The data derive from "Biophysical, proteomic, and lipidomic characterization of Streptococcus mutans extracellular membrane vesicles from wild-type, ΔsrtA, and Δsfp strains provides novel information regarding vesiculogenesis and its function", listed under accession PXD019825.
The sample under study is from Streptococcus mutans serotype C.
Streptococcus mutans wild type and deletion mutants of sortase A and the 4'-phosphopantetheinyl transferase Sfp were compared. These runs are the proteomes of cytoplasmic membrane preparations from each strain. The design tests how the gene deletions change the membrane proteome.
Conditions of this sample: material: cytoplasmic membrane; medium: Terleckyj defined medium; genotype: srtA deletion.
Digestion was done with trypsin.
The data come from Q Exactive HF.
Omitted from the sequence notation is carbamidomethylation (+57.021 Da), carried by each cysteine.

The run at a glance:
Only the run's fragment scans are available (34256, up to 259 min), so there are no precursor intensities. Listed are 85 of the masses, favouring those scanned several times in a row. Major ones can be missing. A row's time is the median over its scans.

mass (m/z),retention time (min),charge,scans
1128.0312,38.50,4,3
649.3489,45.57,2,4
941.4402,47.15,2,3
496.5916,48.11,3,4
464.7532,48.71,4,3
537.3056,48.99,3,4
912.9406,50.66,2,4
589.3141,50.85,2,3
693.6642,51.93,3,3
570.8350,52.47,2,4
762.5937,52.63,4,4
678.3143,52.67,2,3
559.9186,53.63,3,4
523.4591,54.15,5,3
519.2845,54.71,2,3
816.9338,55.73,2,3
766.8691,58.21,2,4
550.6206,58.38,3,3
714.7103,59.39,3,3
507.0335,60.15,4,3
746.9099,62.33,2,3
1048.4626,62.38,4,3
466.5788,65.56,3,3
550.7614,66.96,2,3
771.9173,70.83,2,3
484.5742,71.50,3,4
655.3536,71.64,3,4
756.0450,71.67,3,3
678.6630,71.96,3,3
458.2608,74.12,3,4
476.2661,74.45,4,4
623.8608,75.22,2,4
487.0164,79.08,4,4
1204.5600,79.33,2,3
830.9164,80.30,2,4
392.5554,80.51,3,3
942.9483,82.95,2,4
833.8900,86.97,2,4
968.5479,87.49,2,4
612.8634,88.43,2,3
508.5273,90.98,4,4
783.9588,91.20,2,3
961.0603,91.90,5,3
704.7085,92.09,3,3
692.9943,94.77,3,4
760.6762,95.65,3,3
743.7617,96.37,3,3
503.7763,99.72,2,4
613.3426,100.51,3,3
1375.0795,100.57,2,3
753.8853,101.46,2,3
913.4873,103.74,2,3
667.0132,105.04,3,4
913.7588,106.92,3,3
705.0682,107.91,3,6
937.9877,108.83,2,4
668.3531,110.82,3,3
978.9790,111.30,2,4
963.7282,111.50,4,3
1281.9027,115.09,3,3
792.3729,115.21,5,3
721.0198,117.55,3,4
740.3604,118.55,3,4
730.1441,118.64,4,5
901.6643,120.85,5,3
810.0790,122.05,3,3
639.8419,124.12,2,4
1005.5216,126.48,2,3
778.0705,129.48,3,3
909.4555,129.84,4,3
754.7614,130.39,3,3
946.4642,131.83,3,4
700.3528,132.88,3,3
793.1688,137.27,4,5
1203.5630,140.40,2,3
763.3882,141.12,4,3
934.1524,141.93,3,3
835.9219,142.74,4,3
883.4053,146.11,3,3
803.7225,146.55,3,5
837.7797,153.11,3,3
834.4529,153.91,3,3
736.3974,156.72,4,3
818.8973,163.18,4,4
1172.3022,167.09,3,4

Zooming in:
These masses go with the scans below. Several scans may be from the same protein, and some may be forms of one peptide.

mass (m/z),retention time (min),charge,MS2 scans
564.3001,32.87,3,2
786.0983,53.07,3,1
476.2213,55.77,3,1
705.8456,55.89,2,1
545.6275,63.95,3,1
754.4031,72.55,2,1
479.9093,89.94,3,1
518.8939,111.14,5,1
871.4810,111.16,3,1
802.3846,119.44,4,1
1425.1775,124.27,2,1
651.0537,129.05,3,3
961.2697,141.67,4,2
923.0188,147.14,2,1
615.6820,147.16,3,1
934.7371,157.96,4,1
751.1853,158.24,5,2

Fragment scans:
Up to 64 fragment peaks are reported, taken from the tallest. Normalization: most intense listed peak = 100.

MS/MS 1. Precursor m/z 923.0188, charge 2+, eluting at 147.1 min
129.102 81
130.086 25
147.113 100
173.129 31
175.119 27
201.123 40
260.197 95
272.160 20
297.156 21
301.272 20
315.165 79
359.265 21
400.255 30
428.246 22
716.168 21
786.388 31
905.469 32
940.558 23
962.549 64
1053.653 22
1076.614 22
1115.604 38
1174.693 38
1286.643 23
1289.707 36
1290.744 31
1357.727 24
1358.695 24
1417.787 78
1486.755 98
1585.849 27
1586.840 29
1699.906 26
Call: ISNIQDVLPLLEEVLK and a sodium ion in place of a proton (+21.982 Da), position not fixed by the fragments (highly likely, 90%)
Source protein: Chaperonin GroEL (groEL, Q8CWW6)
Peak annotations:
129.102 81 y1-H2O
130.086 25 y1-NH3
147.113 100 y1
173.129 31 a2
175.119 27 none
201.123 40 b2
260.197 95 y2
272.160 20 none
297.156 21 b3-H2O
301.272 20 none
315.165 79 b3
359.265 21 y3
400.255 30 a4
428.246 22 b4
716.168 21 none
786.388 31 none
905.469 32 b8
940.558 23 y8
962.549 64 none
1053.653 22 y9
1076.614 22 none
1115.604 38 b10
1174.693 38 none
1286.643 23 none
1289.707 36 none
1290.744 31 none
1357.727 24 b12
1358.695 24 none
1417.787 78 y12
1486.755 98 b13
1585.849 27 b14
1586.840 29 b14 isotope
1699.906 26 none

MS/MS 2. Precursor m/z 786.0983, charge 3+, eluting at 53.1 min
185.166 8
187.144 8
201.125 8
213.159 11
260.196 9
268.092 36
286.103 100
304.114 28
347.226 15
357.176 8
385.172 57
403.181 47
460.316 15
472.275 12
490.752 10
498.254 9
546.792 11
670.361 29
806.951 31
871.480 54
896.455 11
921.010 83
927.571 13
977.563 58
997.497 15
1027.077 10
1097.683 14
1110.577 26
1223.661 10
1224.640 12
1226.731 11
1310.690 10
Call: DSTVIVEGSGGKEAVANRVNLIK (highly likely, 90%)
Source protein: Chaperonin GroEL (groEL, Q8CWW6)
Peak annotations:
185.166 8 internal VI-CO
187.144 8 y3^2
201.125 8 internal TV
213.159 11 internal VI
260.196 9 y2
268.092 36 none
286.103 100 b3-H2O
304.114 28 b3
347.226 15 none
357.176 8 none
385.172 57 b4-H2O
403.181 47 b4
460.316 15 none
472.275 12 none
490.752 10 none
498.254 9 b5-H2O
546.792 11 none
670.361 29 none
806.951 31 y16^2
871.480 54 y17^2
896.455 11 none
921.010 83 y18^2
927.571 13 y8
977.563 58 y19^2
997.497 15 none
1027.077 10 y20^2
1097.683 14 y10
1110.577 26 none
1223.661 10 none
1224.640 12 none
1226.731 11 y11
1310.690 10 none
Probable second peptide in the scan: RQAVTNPETILSIK, charge 2, m/z 785.45; its peaks: y3 (347.23); b6 (670.36); b8 (896.46); b9 (997.50)

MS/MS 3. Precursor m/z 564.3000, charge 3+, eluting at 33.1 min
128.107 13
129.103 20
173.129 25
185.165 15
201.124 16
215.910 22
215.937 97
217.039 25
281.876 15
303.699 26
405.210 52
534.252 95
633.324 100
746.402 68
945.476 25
Call: VTVDKDSTVIVEGSGGK (highly likely, 90%)
Source protein: Chaperonin GroEL (groEL, Q8CWW6)
Peak annotations:
128.107 13 none
129.103 20 y1-H2O
173.129 25 a2
185.165 15 none
201.124 16 b2
215.910 22 none
215.937 97 none
217.039 25 none
281.876 15 none
303.699 26 none
405.210 52 y5
534.252 95 y6
633.324 100 y7
746.402 68 y8
945.476 25 b9

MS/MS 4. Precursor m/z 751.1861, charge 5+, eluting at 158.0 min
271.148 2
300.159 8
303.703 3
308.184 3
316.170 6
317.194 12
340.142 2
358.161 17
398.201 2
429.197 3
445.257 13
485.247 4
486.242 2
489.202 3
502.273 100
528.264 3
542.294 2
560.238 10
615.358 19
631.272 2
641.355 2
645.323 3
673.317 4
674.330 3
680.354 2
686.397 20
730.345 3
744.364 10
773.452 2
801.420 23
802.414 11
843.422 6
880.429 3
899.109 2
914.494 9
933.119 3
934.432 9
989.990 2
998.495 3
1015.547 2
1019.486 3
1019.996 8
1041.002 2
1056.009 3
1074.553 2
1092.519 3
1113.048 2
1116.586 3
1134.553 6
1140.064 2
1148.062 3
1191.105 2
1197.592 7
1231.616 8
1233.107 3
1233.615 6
Call: AMLEDIAVLTGGTVITEDLGLELKDTTIDALGQAAR plus a calcium ion in place of two protons (+37.947 Da), site not determined (highly likely, 90%)
Source protein: Chaperonin GroEL (groEL, Q8CWW6)
Peak annotations:
271.148 2 none
300.159 8 none
303.703 3 none
308.184 3 y6^2
316.170 6 b3
317.194 12 y3
340.142 2 none
358.161 17 internal LED
398.201 2 none
429.197 3 internal EDIA
445.257 13 y4
485.247 4 y5-NH3
486.242 2 none
489.202 3 internal MLED
502.273 100 y5
528.264 3 none
542.294 2 none
560.238 10 b5
615.358 19 y6
631.272 2 none
641.355 2 none
645.323 3 a6
673.317 4 b6
674.330 3 none
680.354 2 y13^2
686.397 20 y7
730.345 3 none
744.364 10 b7
773.452 2 none
801.420 23 y8
802.414 11 none
843.422 6 b8
880.429 3 none
899.109 2 y26^3
914.494 9 y9
933.119 3 none
934.432 9 none
989.990 2 none
998.495 3 none
1015.547 2 y10
1019.486 3 none
1019.996 8 none
1041.002 2 none
1056.009 3 none
1074.553 2 none
1092.519 3 none
1113.048 2 none
1116.586 3 y11
1134.553 6 y21^2
1140.064 2 none
1148.062 3 none
1191.105 2 y22^2
1197.592 7 none
1231.616 8 y12
1233.107 3 none
1233.615 6 none

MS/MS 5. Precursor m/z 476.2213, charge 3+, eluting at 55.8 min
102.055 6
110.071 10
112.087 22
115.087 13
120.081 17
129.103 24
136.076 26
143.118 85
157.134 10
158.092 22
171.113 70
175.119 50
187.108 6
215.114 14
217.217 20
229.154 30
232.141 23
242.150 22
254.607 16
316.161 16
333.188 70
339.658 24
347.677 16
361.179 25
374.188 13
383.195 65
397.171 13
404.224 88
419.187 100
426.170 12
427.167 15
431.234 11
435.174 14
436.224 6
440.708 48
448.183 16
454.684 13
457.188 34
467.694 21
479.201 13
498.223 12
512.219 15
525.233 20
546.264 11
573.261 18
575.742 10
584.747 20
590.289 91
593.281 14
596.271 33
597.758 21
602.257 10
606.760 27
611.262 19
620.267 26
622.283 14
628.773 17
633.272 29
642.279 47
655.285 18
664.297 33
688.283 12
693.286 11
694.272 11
Call: VAALDLTDDAATGR + a calcium ion in place of two protons (+37.947 Da) (site open) (highly likely, 90%)
Source protein: Chaperonin GroEL (groEL, Q8CWW6)
Peak annotations:
102.055 6 none
110.071 10 none
112.087 22 R-NH3 immonium
115.087 13 none
120.081 17 none
129.103 24 none
136.076 26 none
143.118 85 a2
157.134 10 none
158.092 22 y1-NH3
171.113 70 b2
175.119 50 y1
187.108 6 none
215.114 14 y2-NH3
217.217 20 none
229.154 30 none
232.141 23 y2
242.150 22 b3
254.607 16 none
316.161 16 y3-NH3
333.188 70 y3
339.658 24 none
347.677 16 none
361.179 25 none
374.188 13 none
383.195 65 none
397.171 13 none
404.224 88 y4
419.187 100 none
426.170 12 none
427.167 15 none
431.234 11 none
435.174 14 none
436.224 6 none
440.708 48 none
448.183 16 none
454.684 13 none
457.188 34 none
467.694 21 none
479.201 13 none
498.223 12 none
512.219 15 none
525.233 20 none
546.264 11 none
573.261 18 y6-NH3
575.742 10 none
584.747 20 y11-NH3^2
590.289 91 y6
593.281 14 none
596.271 33 none
597.758 21 none
602.257 10 none
606.760 27 none
611.262 19 none
620.267 26 y12-NH3^2
622.283 14 none
628.773 17 y12^2
633.272 29 none
642.279 47 none
655.285 18 y13-H2O^2
664.297 33 y13^2
688.283 12 y7-NH3
693.286 11 none
694.272 11 none

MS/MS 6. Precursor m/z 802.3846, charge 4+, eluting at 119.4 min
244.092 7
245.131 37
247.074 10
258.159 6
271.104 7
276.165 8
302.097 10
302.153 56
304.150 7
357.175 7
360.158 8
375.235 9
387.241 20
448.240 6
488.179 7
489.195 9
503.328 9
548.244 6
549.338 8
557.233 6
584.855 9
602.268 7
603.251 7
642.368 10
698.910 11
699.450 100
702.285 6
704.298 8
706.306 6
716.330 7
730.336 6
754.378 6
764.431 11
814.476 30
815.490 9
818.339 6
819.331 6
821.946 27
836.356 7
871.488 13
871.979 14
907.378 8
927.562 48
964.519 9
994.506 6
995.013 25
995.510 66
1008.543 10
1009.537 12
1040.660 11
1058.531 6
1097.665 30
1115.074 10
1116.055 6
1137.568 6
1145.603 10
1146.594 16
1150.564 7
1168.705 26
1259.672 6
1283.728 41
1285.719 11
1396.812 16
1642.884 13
Call: NSSAGTGFNAAN(deam)GEWVDMIDAGIIDPVKVTR (about even, 40%)
Source protein: Chaperonin GroEL (groEL, Q8CWW6), if the peptide is right
Peak annotations:
244.092 7 internal AN(deam)G
245.131 37 internal MI
247.074 10 internal DM
258.159 6 y2-H2O
271.104 7 b3-H2O
276.165 8 y2
302.097 10 internal N(deam)GE
302.153 56 none
304.150 7 none
357.175 7 internal IDAG
360.158 8 internal DMI
375.235 9 y3
387.241 20 none
448.240 6 none
488.179 7 internal N(deam)GEW
489.195 9 none
503.328 9 y4
548.244 6 none
549.338 8 y10^2
557.233 6 b7-H2O
584.855 9 y11^2
602.268 7 none
603.251 7 none
642.368 10 y12^2
698.910 11 y13^2
699.450 100 y6
702.285 6 none
704.298 8 b8-H2O
706.306 6 none
716.330 7 none
730.336 6 none
754.378 6 none
764.431 11 y14^2
814.476 30 y7
815.490 9 none
818.339 6 b9-H2O
819.331 6 b9-NH3
821.946 27 y15^2
836.356 7 b9
871.488 13 y16^2
871.979 14 none
907.378 8 none
927.562 48 y8
964.519 9 y17^2
994.506 6 none
995.013 25 none
995.510 66 none
1008.543 10 none
1009.537 12 none
1040.660 11 none
1058.531 6 none
1097.665 30 y10
1115.074 10 y20^2
1116.055 6 none
1137.568 6 none
1145.603 10 none
1146.594 16 none
1150.564 7 none
1168.705 26 y11
1259.672 6 none
1283.728 41 y12
1285.719 11 none
1396.812 16 y13
1642.884 13 y15

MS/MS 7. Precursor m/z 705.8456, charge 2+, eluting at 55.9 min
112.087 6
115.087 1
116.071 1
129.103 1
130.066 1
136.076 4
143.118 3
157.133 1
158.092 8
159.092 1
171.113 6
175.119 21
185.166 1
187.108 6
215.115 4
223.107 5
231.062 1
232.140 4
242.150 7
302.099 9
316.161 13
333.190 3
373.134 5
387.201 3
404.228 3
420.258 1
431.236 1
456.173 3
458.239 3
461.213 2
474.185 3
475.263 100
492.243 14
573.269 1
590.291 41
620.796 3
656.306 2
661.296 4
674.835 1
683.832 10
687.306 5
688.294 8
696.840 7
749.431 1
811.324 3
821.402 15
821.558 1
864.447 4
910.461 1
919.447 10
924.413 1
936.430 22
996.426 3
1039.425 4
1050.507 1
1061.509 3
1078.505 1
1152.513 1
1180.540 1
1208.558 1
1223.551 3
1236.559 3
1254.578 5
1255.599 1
Relative to scan 5, this peptide measures about 15.97 Da lighter. Recurring here: that scan's b2, b3, y1, y2, y3, y4 and y6. Shifted by that mass, divided by the ion's charge: scan 5's y12^2 to 620.80, y13^2 to 656.31.
Call: VAALDLTDDAATGR with a sodium ion in place of a proton (+21.982 Da) (unlocalised) (highly likely, 90%)
Source protein: Chaperonin GroEL (groEL, Q8CWW6)
Peak annotations:
112.087 6 R-NH3 immonium
115.087 1 none
116.071 1 none
129.103 1 none
130.066 1 none
136.076 4 none
143.118 3 a2
157.133 1 none
158.092 8 y1-NH3
159.092 1 none
171.113 6 b2
175.119 21 y1
185.166 1 none
187.108 6 none
215.115 4 y2-NH3
223.107 5 none
231.062 1 internal DD
232.140 4 y2
242.150 7 b3
302.099 9 internal DDA
316.161 13 y3-NH3
333.190 3 y3
373.134 5 internal DDAA
387.201 3 y4-NH3
404.228 3 y4
420.258 1 none
431.236 1 none
456.173 3 none
458.239 3 y5-NH3
461.213 2 none
474.185 3 none
475.263 100 y5
492.243 14 b5
573.269 1 y6-NH3
590.291 41 y6
620.796 3 y12^2
656.306 2 y13^2
661.296 4 none
674.835 1 none
683.832 10 none
687.306 5 y7-H2O
688.294 8 y7-NH3
696.840 7 prec-H2O^2
749.431 1 none
811.324 3 none
821.402 15 b8
821.558 1 none
864.447 4 none
910.461 1 none
919.447 10 y9
924.413 1 none
936.430 22 b9
996.426 3 none
1039.425 4 y10-NH3
1050.507 1 a11
1061.509 3 none
1078.505 1 b11
1152.513 1 y11-NH3
1180.540 1 none
1208.558 1 none
1223.551 3 y12-NH3
1236.559 3 none
1254.578 5 none
1255.599 1 none

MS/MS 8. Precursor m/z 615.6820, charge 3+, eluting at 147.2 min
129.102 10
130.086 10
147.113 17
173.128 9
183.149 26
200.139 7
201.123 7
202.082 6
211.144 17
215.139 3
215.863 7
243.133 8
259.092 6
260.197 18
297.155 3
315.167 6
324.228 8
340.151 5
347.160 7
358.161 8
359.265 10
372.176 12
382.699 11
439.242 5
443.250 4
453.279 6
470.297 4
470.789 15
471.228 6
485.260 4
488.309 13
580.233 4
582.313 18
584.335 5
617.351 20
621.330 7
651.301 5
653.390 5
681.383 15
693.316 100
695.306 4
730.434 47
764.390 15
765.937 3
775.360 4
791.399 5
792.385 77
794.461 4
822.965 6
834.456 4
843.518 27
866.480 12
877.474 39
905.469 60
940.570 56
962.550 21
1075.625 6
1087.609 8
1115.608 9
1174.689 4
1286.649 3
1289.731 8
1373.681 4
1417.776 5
The same neutral mass as scan 1, at another charge and at about the same time. Shared peaks include that scan's b2, b3, b8, b10, y1, y2, y3 and y8.
Call: ISNIQDVLPLLEEVLK and a sodium ion in place of a proton (+21.982 Da), position not fixed by the fragments (highly likely, 90%)
Source protein: Chaperonin GroEL (groEL, Q8CWW6)
Peak annotations:
129.102 10 y1-H2O
130.086 10 y1-NH3
147.113 17 y1
173.128 9 a2
183.149 26 internal LP-CO
200.139 7 none
201.123 7 b2
202.082 6 internal SN
211.144 17 internal LP
215.139 3 internal LE-CO
215.863 7 none
243.133 8 internal LE
259.092 6 internal EE
260.197 18 y2
297.155 3 b3-H2O
315.167 6 b3
324.228 8 internal LPL
340.151 5 internal EEV-H2O
347.160 7 none
358.161 8 internal EEV
359.265 10 y3
372.176 12 internal LEE
382.699 11 none
439.242 5 none
443.250 4 none
453.279 6 none
470.297 4 y4-H2O
470.789 15 y8^2
471.228 6 none
485.260 4 internal LLEE
488.309 13 y4
580.233 4 none
582.313 18 internal PLLEE
584.335 5 none
617.351 20 y5
621.330 7 none
651.301 5 none
653.390 5 none
681.383 15 internal PLLEEV
693.316 100 b6
695.306 4 none
730.434 47 y6
764.390 15 a7
765.937 3 y13^2
775.360 4 b7-NH3
791.399 5 none
792.385 77 b7
794.461 4 none
822.965 6 y14^2
834.456 4 none
843.518 27 y7
866.480 12 y15^2
877.474 39 a8
905.469 60 b8
940.570 56 y8
962.550 21 none
1075.625 6 none
1087.609 8 a10
1115.608 9 b10
1174.689 4 none
1286.649 3 none
1289.731 8 y11
1373.681 4 none
1417.776 5 none

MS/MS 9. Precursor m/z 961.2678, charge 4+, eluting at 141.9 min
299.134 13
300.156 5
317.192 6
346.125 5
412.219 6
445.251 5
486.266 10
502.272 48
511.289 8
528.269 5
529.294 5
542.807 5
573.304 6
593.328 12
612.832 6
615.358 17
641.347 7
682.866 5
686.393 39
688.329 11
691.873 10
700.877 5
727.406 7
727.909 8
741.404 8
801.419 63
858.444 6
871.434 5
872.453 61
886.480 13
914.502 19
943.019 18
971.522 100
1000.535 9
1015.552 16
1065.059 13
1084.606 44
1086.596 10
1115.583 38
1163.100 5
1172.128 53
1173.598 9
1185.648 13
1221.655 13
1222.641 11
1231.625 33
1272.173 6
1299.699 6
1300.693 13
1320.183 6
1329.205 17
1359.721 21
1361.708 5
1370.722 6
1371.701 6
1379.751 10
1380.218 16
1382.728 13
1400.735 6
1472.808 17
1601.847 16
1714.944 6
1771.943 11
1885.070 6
Against scan 4, this peptide measures about 90.15 Da heavier. Shared peaks include scan 4's y3, y4, y5, y6, y7, y9, y10 and y12.
Call: KAMLEDIAVLTGGTVITEDLGLELKDTTIDALGQAAR (almost certain, 99%)
Source protein: Chaperonin GroEL (groEL, Q8CWW6)
Peak annotations:
299.134 13 none
300.156 5 internal DIA
317.192 6 y3
346.125 5 internal TED
412.219 6 none
445.251 5 y4
486.266 10 b9^2
502.272 48 y5
511.289 8 none
528.269 5 none
529.294 5 none
542.807 5 b10^2
573.304 6 b5
593.328 12 b11^2
612.832 6 b12-H2O^2
615.358 17 y6
641.347 7 b13-H2O^2
682.866 5 none
686.393 39 y7
688.329 11 b6
691.873 10 b14-H2O^2
700.877 5 b14^2
727.406 7 none
727.909 8 y14-H2O^2
741.404 8 b15-H2O^2
801.419 63 b7
858.444 6 none
871.434 5 none
872.453 61 b8
886.480 13 y17^2
914.502 19 y9
943.019 18 y18^2
971.522 100 b9
1000.535 9 y19^2
1015.552 16 y10
1065.059 13 y20^2
1084.606 44 b10
1086.596 10 none
1115.583 38 y21^2
1163.100 5 y22-H2O^2
1172.128 53 y22^2
1173.598 9 none
1185.648 13 b11
1221.655 13 y23^2
1222.641 11 none
1231.625 33 y12
1272.173 6 y24^2
1299.699 6 b13
1300.693 13 y25^2
1320.183 6 y26-H2O^2
1329.205 17 y26^2
1359.721 21 y13
1361.708 5 none
1370.722 6 y27-H2O^2
1371.701 6 none
1379.751 10 none
1380.218 16 none
1382.728 13 b14-H2O
1400.735 6 b14
1472.808 17 y14
1601.847 16 y15
1714.944 6 y16
1771.943 11 y17
1885.070 6 none

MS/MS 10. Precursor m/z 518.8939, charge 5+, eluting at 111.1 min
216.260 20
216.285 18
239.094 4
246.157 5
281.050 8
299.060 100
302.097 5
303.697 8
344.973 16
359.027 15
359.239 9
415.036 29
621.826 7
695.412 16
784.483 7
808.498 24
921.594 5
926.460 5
Call: TNRPLLIIADDVDGEALPTLVLNK (about even, 60%)
Source protein: Chaperonin GroEL (groEL, Q8CWW6), if the peptide is right
Peak annotations:
216.260 20 none
216.285 18 none
239.094 4 none
246.157 5 none
281.050 8 none
299.060 100 none
302.097 5 none
303.697 8 none
344.973 16 none
359.027 15 none
359.239 9 none
415.036 29 none
621.826 7 none
695.412 16 b6
784.483 7 y7
808.498 24 b7
921.594 5 b8
926.460 5 none

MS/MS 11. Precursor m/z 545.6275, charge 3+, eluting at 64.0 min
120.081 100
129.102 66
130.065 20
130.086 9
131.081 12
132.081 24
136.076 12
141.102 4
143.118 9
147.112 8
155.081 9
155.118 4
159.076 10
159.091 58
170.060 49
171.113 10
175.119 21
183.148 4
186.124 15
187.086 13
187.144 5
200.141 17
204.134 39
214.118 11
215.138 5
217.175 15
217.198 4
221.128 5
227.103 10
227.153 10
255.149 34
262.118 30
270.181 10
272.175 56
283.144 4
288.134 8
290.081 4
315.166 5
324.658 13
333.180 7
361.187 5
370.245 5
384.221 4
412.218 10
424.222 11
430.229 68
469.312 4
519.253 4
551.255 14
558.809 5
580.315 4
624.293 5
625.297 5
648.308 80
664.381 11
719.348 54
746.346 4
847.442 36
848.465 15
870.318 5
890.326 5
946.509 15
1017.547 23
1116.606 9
Call: GTFNVVAVKAPGFGDR (almost certain, 99%)
Source protein: Chaperonin GroEL (groEL, Q8CWW6)
Peak annotations:
120.081 100 F immonium
129.102 66 none
130.065 20 none
130.086 9 none
131.081 12 a2
132.081 24 none
136.076 12 none
141.102 4 none
143.118 9 none
147.112 8 none
155.081 9 none
155.118 4 none
159.076 10 b2
159.091 58 none
170.060 49 none
171.113 10 none
175.119 21 y1
183.148 4 none
186.124 15 none
187.086 13 none
187.144 5 none
200.141 17 none
204.134 39 none
214.118 11 none
215.138 5 none
217.175 15 none
217.198 4 none
221.128 5 none
227.103 10 none
227.153 10 none
255.149 34 none
262.118 30 internal GFG
270.181 10 internal VVA
272.175 56 none
283.144 4 none
288.134 8 b3-H2O
290.081 4 none
315.166 5 none
324.658 13 y6^2
333.180 7 none
361.187 5 internal FNV
370.245 5 internal AVKA
384.221 4 internal NVVA
412.218 10 none
424.222 11 y8^2
430.229 68 none
469.312 4 none
519.253 4 b5
551.255 14 y5
558.809 5 y11^2
580.315 4 none
624.293 5 none
625.297 5 none
648.308 80 y6
664.381 11 none
719.348 54 y7
746.346 4 none
847.442 36 y8
848.465 15 none
870.318 5 none
890.326 5 none
946.509 15 y9
1017.547 23 y10
1116.606 9 y11

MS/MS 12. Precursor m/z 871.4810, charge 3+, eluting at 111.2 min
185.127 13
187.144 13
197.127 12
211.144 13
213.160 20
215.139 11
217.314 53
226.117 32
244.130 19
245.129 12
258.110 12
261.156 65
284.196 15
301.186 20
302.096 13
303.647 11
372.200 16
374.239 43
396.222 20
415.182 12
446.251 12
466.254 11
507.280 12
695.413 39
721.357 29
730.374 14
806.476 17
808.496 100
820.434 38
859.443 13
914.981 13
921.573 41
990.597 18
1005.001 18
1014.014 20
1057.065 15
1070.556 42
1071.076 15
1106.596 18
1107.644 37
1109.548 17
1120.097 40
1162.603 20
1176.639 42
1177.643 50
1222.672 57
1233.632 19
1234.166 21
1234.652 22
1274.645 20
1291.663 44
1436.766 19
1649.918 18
Call: TNRPLLIIADDVDGEALPTLVLNK + a sodium ion in place of a proton (+21.982 Da) (site open) (highly likely, 90%)
Source protein: Chaperonin GroEL (groEL, Q8CWW6)
Peak annotations:
185.127 13 internal IA
187.144 13 internal TL-CO
197.127 12 internal TL-H2O
211.144 13 internal PL
213.160 20 internal LV
215.139 11 internal TL
217.314 53 none
226.117 32 none
244.130 19 y2-NH3
245.129 12 none
258.110 12 none
261.156 65 y2
284.196 15 none
301.186 20 none
302.096 13 internal ADD
303.647 11 none
372.200 16 b3
374.239 43 y3
396.222 20 none
415.182 12 internal IADD
446.251 12 none
466.254 11 none
507.280 12 none
695.413 39 b6
721.357 29 none
730.374 14 none
806.476 17 none
808.496 100 b7
820.434 38 none
859.443 13 none
914.981 13 b17^2
921.573 41 b8
990.597 18 none
1005.001 18 b19-H2O^2
1014.014 20 b19^2
1057.065 15 none
1070.556 42 b20^2
1071.076 15 none
1106.596 18 none
1107.644 37 b10
1109.548 17 none
1120.097 40 b21^2
1162.603 20 none
1176.639 42 y11
1177.643 50 y11 isotope
1222.672 57 b11
1233.632 19 b23^2
1234.166 21 none
1234.652 22 none
1274.645 20 y12-NH3
1291.663 44 y12
1436.766 19 b13
1649.918 18 none

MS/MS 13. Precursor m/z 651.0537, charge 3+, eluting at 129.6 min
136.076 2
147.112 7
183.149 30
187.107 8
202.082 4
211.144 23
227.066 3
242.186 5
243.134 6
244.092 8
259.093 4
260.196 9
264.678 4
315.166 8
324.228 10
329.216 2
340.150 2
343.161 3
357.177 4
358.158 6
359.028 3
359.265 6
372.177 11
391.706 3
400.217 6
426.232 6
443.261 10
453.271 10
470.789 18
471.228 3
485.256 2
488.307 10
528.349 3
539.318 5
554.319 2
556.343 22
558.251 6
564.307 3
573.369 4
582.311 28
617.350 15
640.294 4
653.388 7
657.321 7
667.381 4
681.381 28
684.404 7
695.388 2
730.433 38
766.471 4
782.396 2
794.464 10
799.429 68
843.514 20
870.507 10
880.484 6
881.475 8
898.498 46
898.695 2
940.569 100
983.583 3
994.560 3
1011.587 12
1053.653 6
Against scan 8, this peptide measures about 106.12 Da heavier. Shared peaks include scan 8's y2, y3, y4, y5, y6, y7, y8 and y8^2. Moved by the same mass: scan 8's b6 to 799.43 (b7 here), b7 to 898.50 (b8 here), b8 to 1011.59 (b9 here).
Call: KISNIQDVLPLLEEVLK (almost certain, 99%)
Source protein: Chaperonin GroEL (groEL, Q8CWW6)
Peak annotations:
136.076 2 none
147.112 7 y1
183.149 30 internal LP-CO
187.107 8 none
202.082 4 internal SN
211.144 23 internal LP
227.066 3 none
242.186 5 b2
243.134 6 internal LE
244.092 8 internal QD
259.093 4 internal EE
260.196 9 y2
264.678 4 none
315.166 8 internal ISN
324.228 10 internal LPL
329.216 2 b3
340.150 2 internal EEV-H2O
343.161 3 internal QDV
357.177 4 internal IQD
358.158 6 internal EEV
359.028 3 none
359.265 6 y3
372.177 11 internal LEE
391.706 3 b7-NH3^2
400.217 6 b7^2
426.232 6 b4-NH3
443.261 10 b4
453.271 10 internal PLLE
470.789 18 y8^2
471.228 3 none
485.256 2 internal LLEE
488.307 10 y4
528.349 3 a5
539.318 5 b5-NH3
554.319 2 none
556.343 22 b5
558.251 6 none
564.307 3 none
573.369 4 none
582.311 28 internal PLLEE
617.350 15 y5
640.294 4 none
653.388 7 none
657.321 7 none
667.381 4 b6-NH3
681.381 28 internal PLLEEV
684.404 7 b6
695.388 2 none
730.433 38 y6
766.471 4 none
782.396 2 b7-NH3
794.464 10 none
799.429 68 b7
843.514 20 y7
870.507 10 a8
880.484 6 b8-H2O
881.475 8 b8-NH3
898.498 46 b8
898.695 2 none
940.569 100 y8
983.583 3 a9
994.560 3 b9-NH3
1011.587 12 b9
1053.653 6 y9

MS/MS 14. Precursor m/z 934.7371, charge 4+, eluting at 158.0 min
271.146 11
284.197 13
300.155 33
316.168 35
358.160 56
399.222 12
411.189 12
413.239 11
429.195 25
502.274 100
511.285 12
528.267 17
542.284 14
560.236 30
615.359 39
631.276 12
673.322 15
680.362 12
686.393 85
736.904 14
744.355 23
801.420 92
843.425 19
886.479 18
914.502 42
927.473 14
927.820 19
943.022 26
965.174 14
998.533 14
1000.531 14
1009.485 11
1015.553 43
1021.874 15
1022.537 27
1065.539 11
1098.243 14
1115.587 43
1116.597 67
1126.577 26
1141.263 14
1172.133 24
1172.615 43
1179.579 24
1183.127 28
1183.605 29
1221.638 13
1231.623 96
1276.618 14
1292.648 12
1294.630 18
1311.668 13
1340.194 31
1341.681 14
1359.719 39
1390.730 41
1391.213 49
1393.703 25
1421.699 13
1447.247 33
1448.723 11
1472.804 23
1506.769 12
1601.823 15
Call: unknown

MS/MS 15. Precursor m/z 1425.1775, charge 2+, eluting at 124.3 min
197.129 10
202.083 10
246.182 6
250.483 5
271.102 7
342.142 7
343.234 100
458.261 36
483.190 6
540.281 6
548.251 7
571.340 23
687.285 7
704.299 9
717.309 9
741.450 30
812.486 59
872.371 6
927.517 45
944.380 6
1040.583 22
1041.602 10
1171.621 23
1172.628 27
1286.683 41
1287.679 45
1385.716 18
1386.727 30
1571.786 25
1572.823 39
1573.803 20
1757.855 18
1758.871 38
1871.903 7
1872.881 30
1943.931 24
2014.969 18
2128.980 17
Call: NSSAGTGFNAANGEWVDMIDAGIIDPVK (almost certain, 99%)
Source protein: Chaperonin GroEL (groEL, Q8CWW6)
Peak annotations:
197.129 10 internal PV
202.083 10 b2
246.182 6 y2
250.483 5 none
271.102 7 b3-H2O
342.142 7 b4-H2O
343.234 100 y3
458.261 36 y4
483.190 6 none
540.281 6 none
548.251 7 none
571.340 23 y5
687.285 7 none
704.299 9 b8-H2O
717.309 9 none
741.450 30 y7
812.486 59 y8
872.371 6 none
927.517 45 y9
944.380 6 none
1040.583 22 y10
1041.602 10 none
1171.621 23 y11
1172.628 27 y11 isotope
1286.683 41 y12
1287.679 45 y12 isotope
1385.716 18 y13
1386.727 30 y13 isotope
1571.786 25 y14
1572.823 39 none
1573.803 20 none
1757.855 18 y16
1758.871 38 none
1871.903 7 y17
1872.881 30 none
1943.931 24 none
2014.969 18 none
2128.980 17 none

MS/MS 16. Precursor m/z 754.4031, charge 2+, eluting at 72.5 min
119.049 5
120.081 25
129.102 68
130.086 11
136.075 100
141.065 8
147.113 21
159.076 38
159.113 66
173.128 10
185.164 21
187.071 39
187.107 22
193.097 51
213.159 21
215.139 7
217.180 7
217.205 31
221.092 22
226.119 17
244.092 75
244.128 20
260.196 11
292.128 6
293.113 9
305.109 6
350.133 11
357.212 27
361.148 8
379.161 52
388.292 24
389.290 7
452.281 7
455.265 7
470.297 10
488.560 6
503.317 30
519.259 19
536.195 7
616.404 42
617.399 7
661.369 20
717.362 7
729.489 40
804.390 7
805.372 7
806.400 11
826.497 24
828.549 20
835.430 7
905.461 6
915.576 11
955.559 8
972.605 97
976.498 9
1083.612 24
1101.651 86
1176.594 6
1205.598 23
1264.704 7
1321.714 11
Call: N(deam)AGYEGSVIIDKLK (highly likely, 95%)
Source protein: Chaperonin GroEL (groEL, Q8CWW6)
Peak annotations:
119.049 5 none
120.081 25 none
129.102 68 y1-H2O
130.086 11 y1-NH3
136.075 100 Y immonium
141.065 8 none
147.113 21 y1
159.076 38 a2
159.113 66 internal SV-CO
173.128 10 none
185.164 21 internal VI-CO
187.071 39 b2
187.107 22 internal SV
193.097 51 internal GY-CO
213.159 21 internal VI
215.139 7 none
217.180 7 none
217.205 31 none
221.092 22 internal GY
226.119 17 none
244.092 75 b3
244.128 20 internal DK
260.196 11 y2
292.128 6 internal AGY
293.113 9 internal YE
305.109 6 none
350.133 11 internal GYE
357.212 27 internal IDK
361.148 8 none
379.161 52 none
388.292 24 y3
389.290 7 none
452.281 7 none
455.265 7 none
470.297 10 internal IIDK
488.560 6 none
503.317 30 y4
519.259 19 none
536.195 7 b5
616.404 42 y5
617.399 7 none
661.369 20 y12^2
717.362 7 none
729.489 40 y6
804.390 7 none
805.372 7 none
806.400 11 none
826.497 24 none
828.549 20 y7
835.430 7 none
905.461 6 none
915.576 11 y8
955.559 8 none
972.605 97 y9
976.498 9 none
1083.612 24 none
1101.651 86 y10
1176.594 6 none
1205.598 23 none
1264.704 7 y11
1321.714 11 y12

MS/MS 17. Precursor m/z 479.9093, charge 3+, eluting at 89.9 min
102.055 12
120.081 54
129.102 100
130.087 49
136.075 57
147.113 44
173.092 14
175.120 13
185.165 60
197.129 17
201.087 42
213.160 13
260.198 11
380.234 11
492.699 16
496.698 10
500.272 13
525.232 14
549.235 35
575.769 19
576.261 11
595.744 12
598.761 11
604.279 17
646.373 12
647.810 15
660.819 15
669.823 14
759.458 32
Call: TTDGFVLAEEDLK (about even, 60%) or FDGTEDAVETIIK (less likely, 10%)
Source protein: ATP-dependent DNA helicase RecG (recG, A0AAX1K265), if the peptide is right
Peak annotations under the best match:
102.055 12 E immonium
120.081 54 F immonium
129.102 100 y1-H2O
130.087 49 y1-NH3
136.075 57 none
147.113 44 y1
173.092 14 none
175.120 13 none
185.165 60 none
197.129 17 none
201.087 42 none
213.160 13 none
260.198 11 y2
380.234 11 none
492.699 16 none
496.698 10 none
500.272 13 none
525.232 14 none
549.235 35 none
575.769 19 none
576.261 11 none
595.744 12 none
598.761 11 none
604.279 17 none
646.373 12 none
647.810 15 none
660.819 15 none
669.823 14 none
759.458 32 none

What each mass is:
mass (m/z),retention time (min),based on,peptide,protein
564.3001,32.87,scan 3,VTVDKDSTVIVEGSGGK,groEL
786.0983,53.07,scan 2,DSTVIVEGSGGKEAVANRVNLIK,groEL
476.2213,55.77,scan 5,VAALDLTDDAATGR with a calcium ion in place of two protons (+37.947 Da); the site is not settled,groEL
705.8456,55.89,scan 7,"VAALDLTDDAATGR, carrying a sodium ion in place of a proton (+21.982 Da) at an undetermined site",groEL
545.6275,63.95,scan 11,GTFNVVAVKAPGFGDR,groEL
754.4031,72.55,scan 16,N(deam)AGYEGSVIIDKLK,groEL
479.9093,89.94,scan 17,TTDGFVLAEEDLK (uncertain),"recG, if the peptide is right"
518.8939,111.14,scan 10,TNRPLLIIADDVDGEALPTLVLNK (uncertain),"groEL, if the peptide is right"
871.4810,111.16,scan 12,TNRPLLIIADDVDGEALPTLVLNK with a sodium ion in place of a proton (+21.982 Da) (unlocalised),groEL
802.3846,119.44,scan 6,NSSAGTGFNAAN(deam)GEWVDMIDAGIIDPVKVTR (only a guess),"groEL, if the peptide is right"
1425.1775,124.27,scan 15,NSSAGTGFNAANGEWVDMIDAGIIDPVK,groEL
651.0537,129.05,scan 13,KISNIQDVLPLLEEVLK,groEL
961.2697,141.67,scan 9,KAMLEDIAVLTGGTVITEDLGLELKDTTIDALGQAAR,groEL
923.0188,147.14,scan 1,ISNIQDVLPLLEEVLK + a sodium ion in place of a proton (+21.982 Da) (site open),groEL
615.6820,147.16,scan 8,ISNIQDVLPLLEEVLK with a sodium ion in place of a proton (+21.982 Da); the site is not settled,groEL
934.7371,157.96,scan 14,unassigned,-
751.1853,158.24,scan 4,AMLEDIAVLTGGTVITEDLGLELKDTTIDALGQAAR + a calcium ion in place of two protons (+37.947 Da) (site open),groEL

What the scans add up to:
- Scans 1, 2, 3, 4, 5, 7, 8, 9, 11, 12, 13, 15 and 16: 11 peptides of Chaperonin GroEL (groEL, Q8CWW6). These scans cover residues 224-264, 267-282, 284-348, 424-437 and 454-495 of its 542 residues. Scans 6 and 10 may belong here too.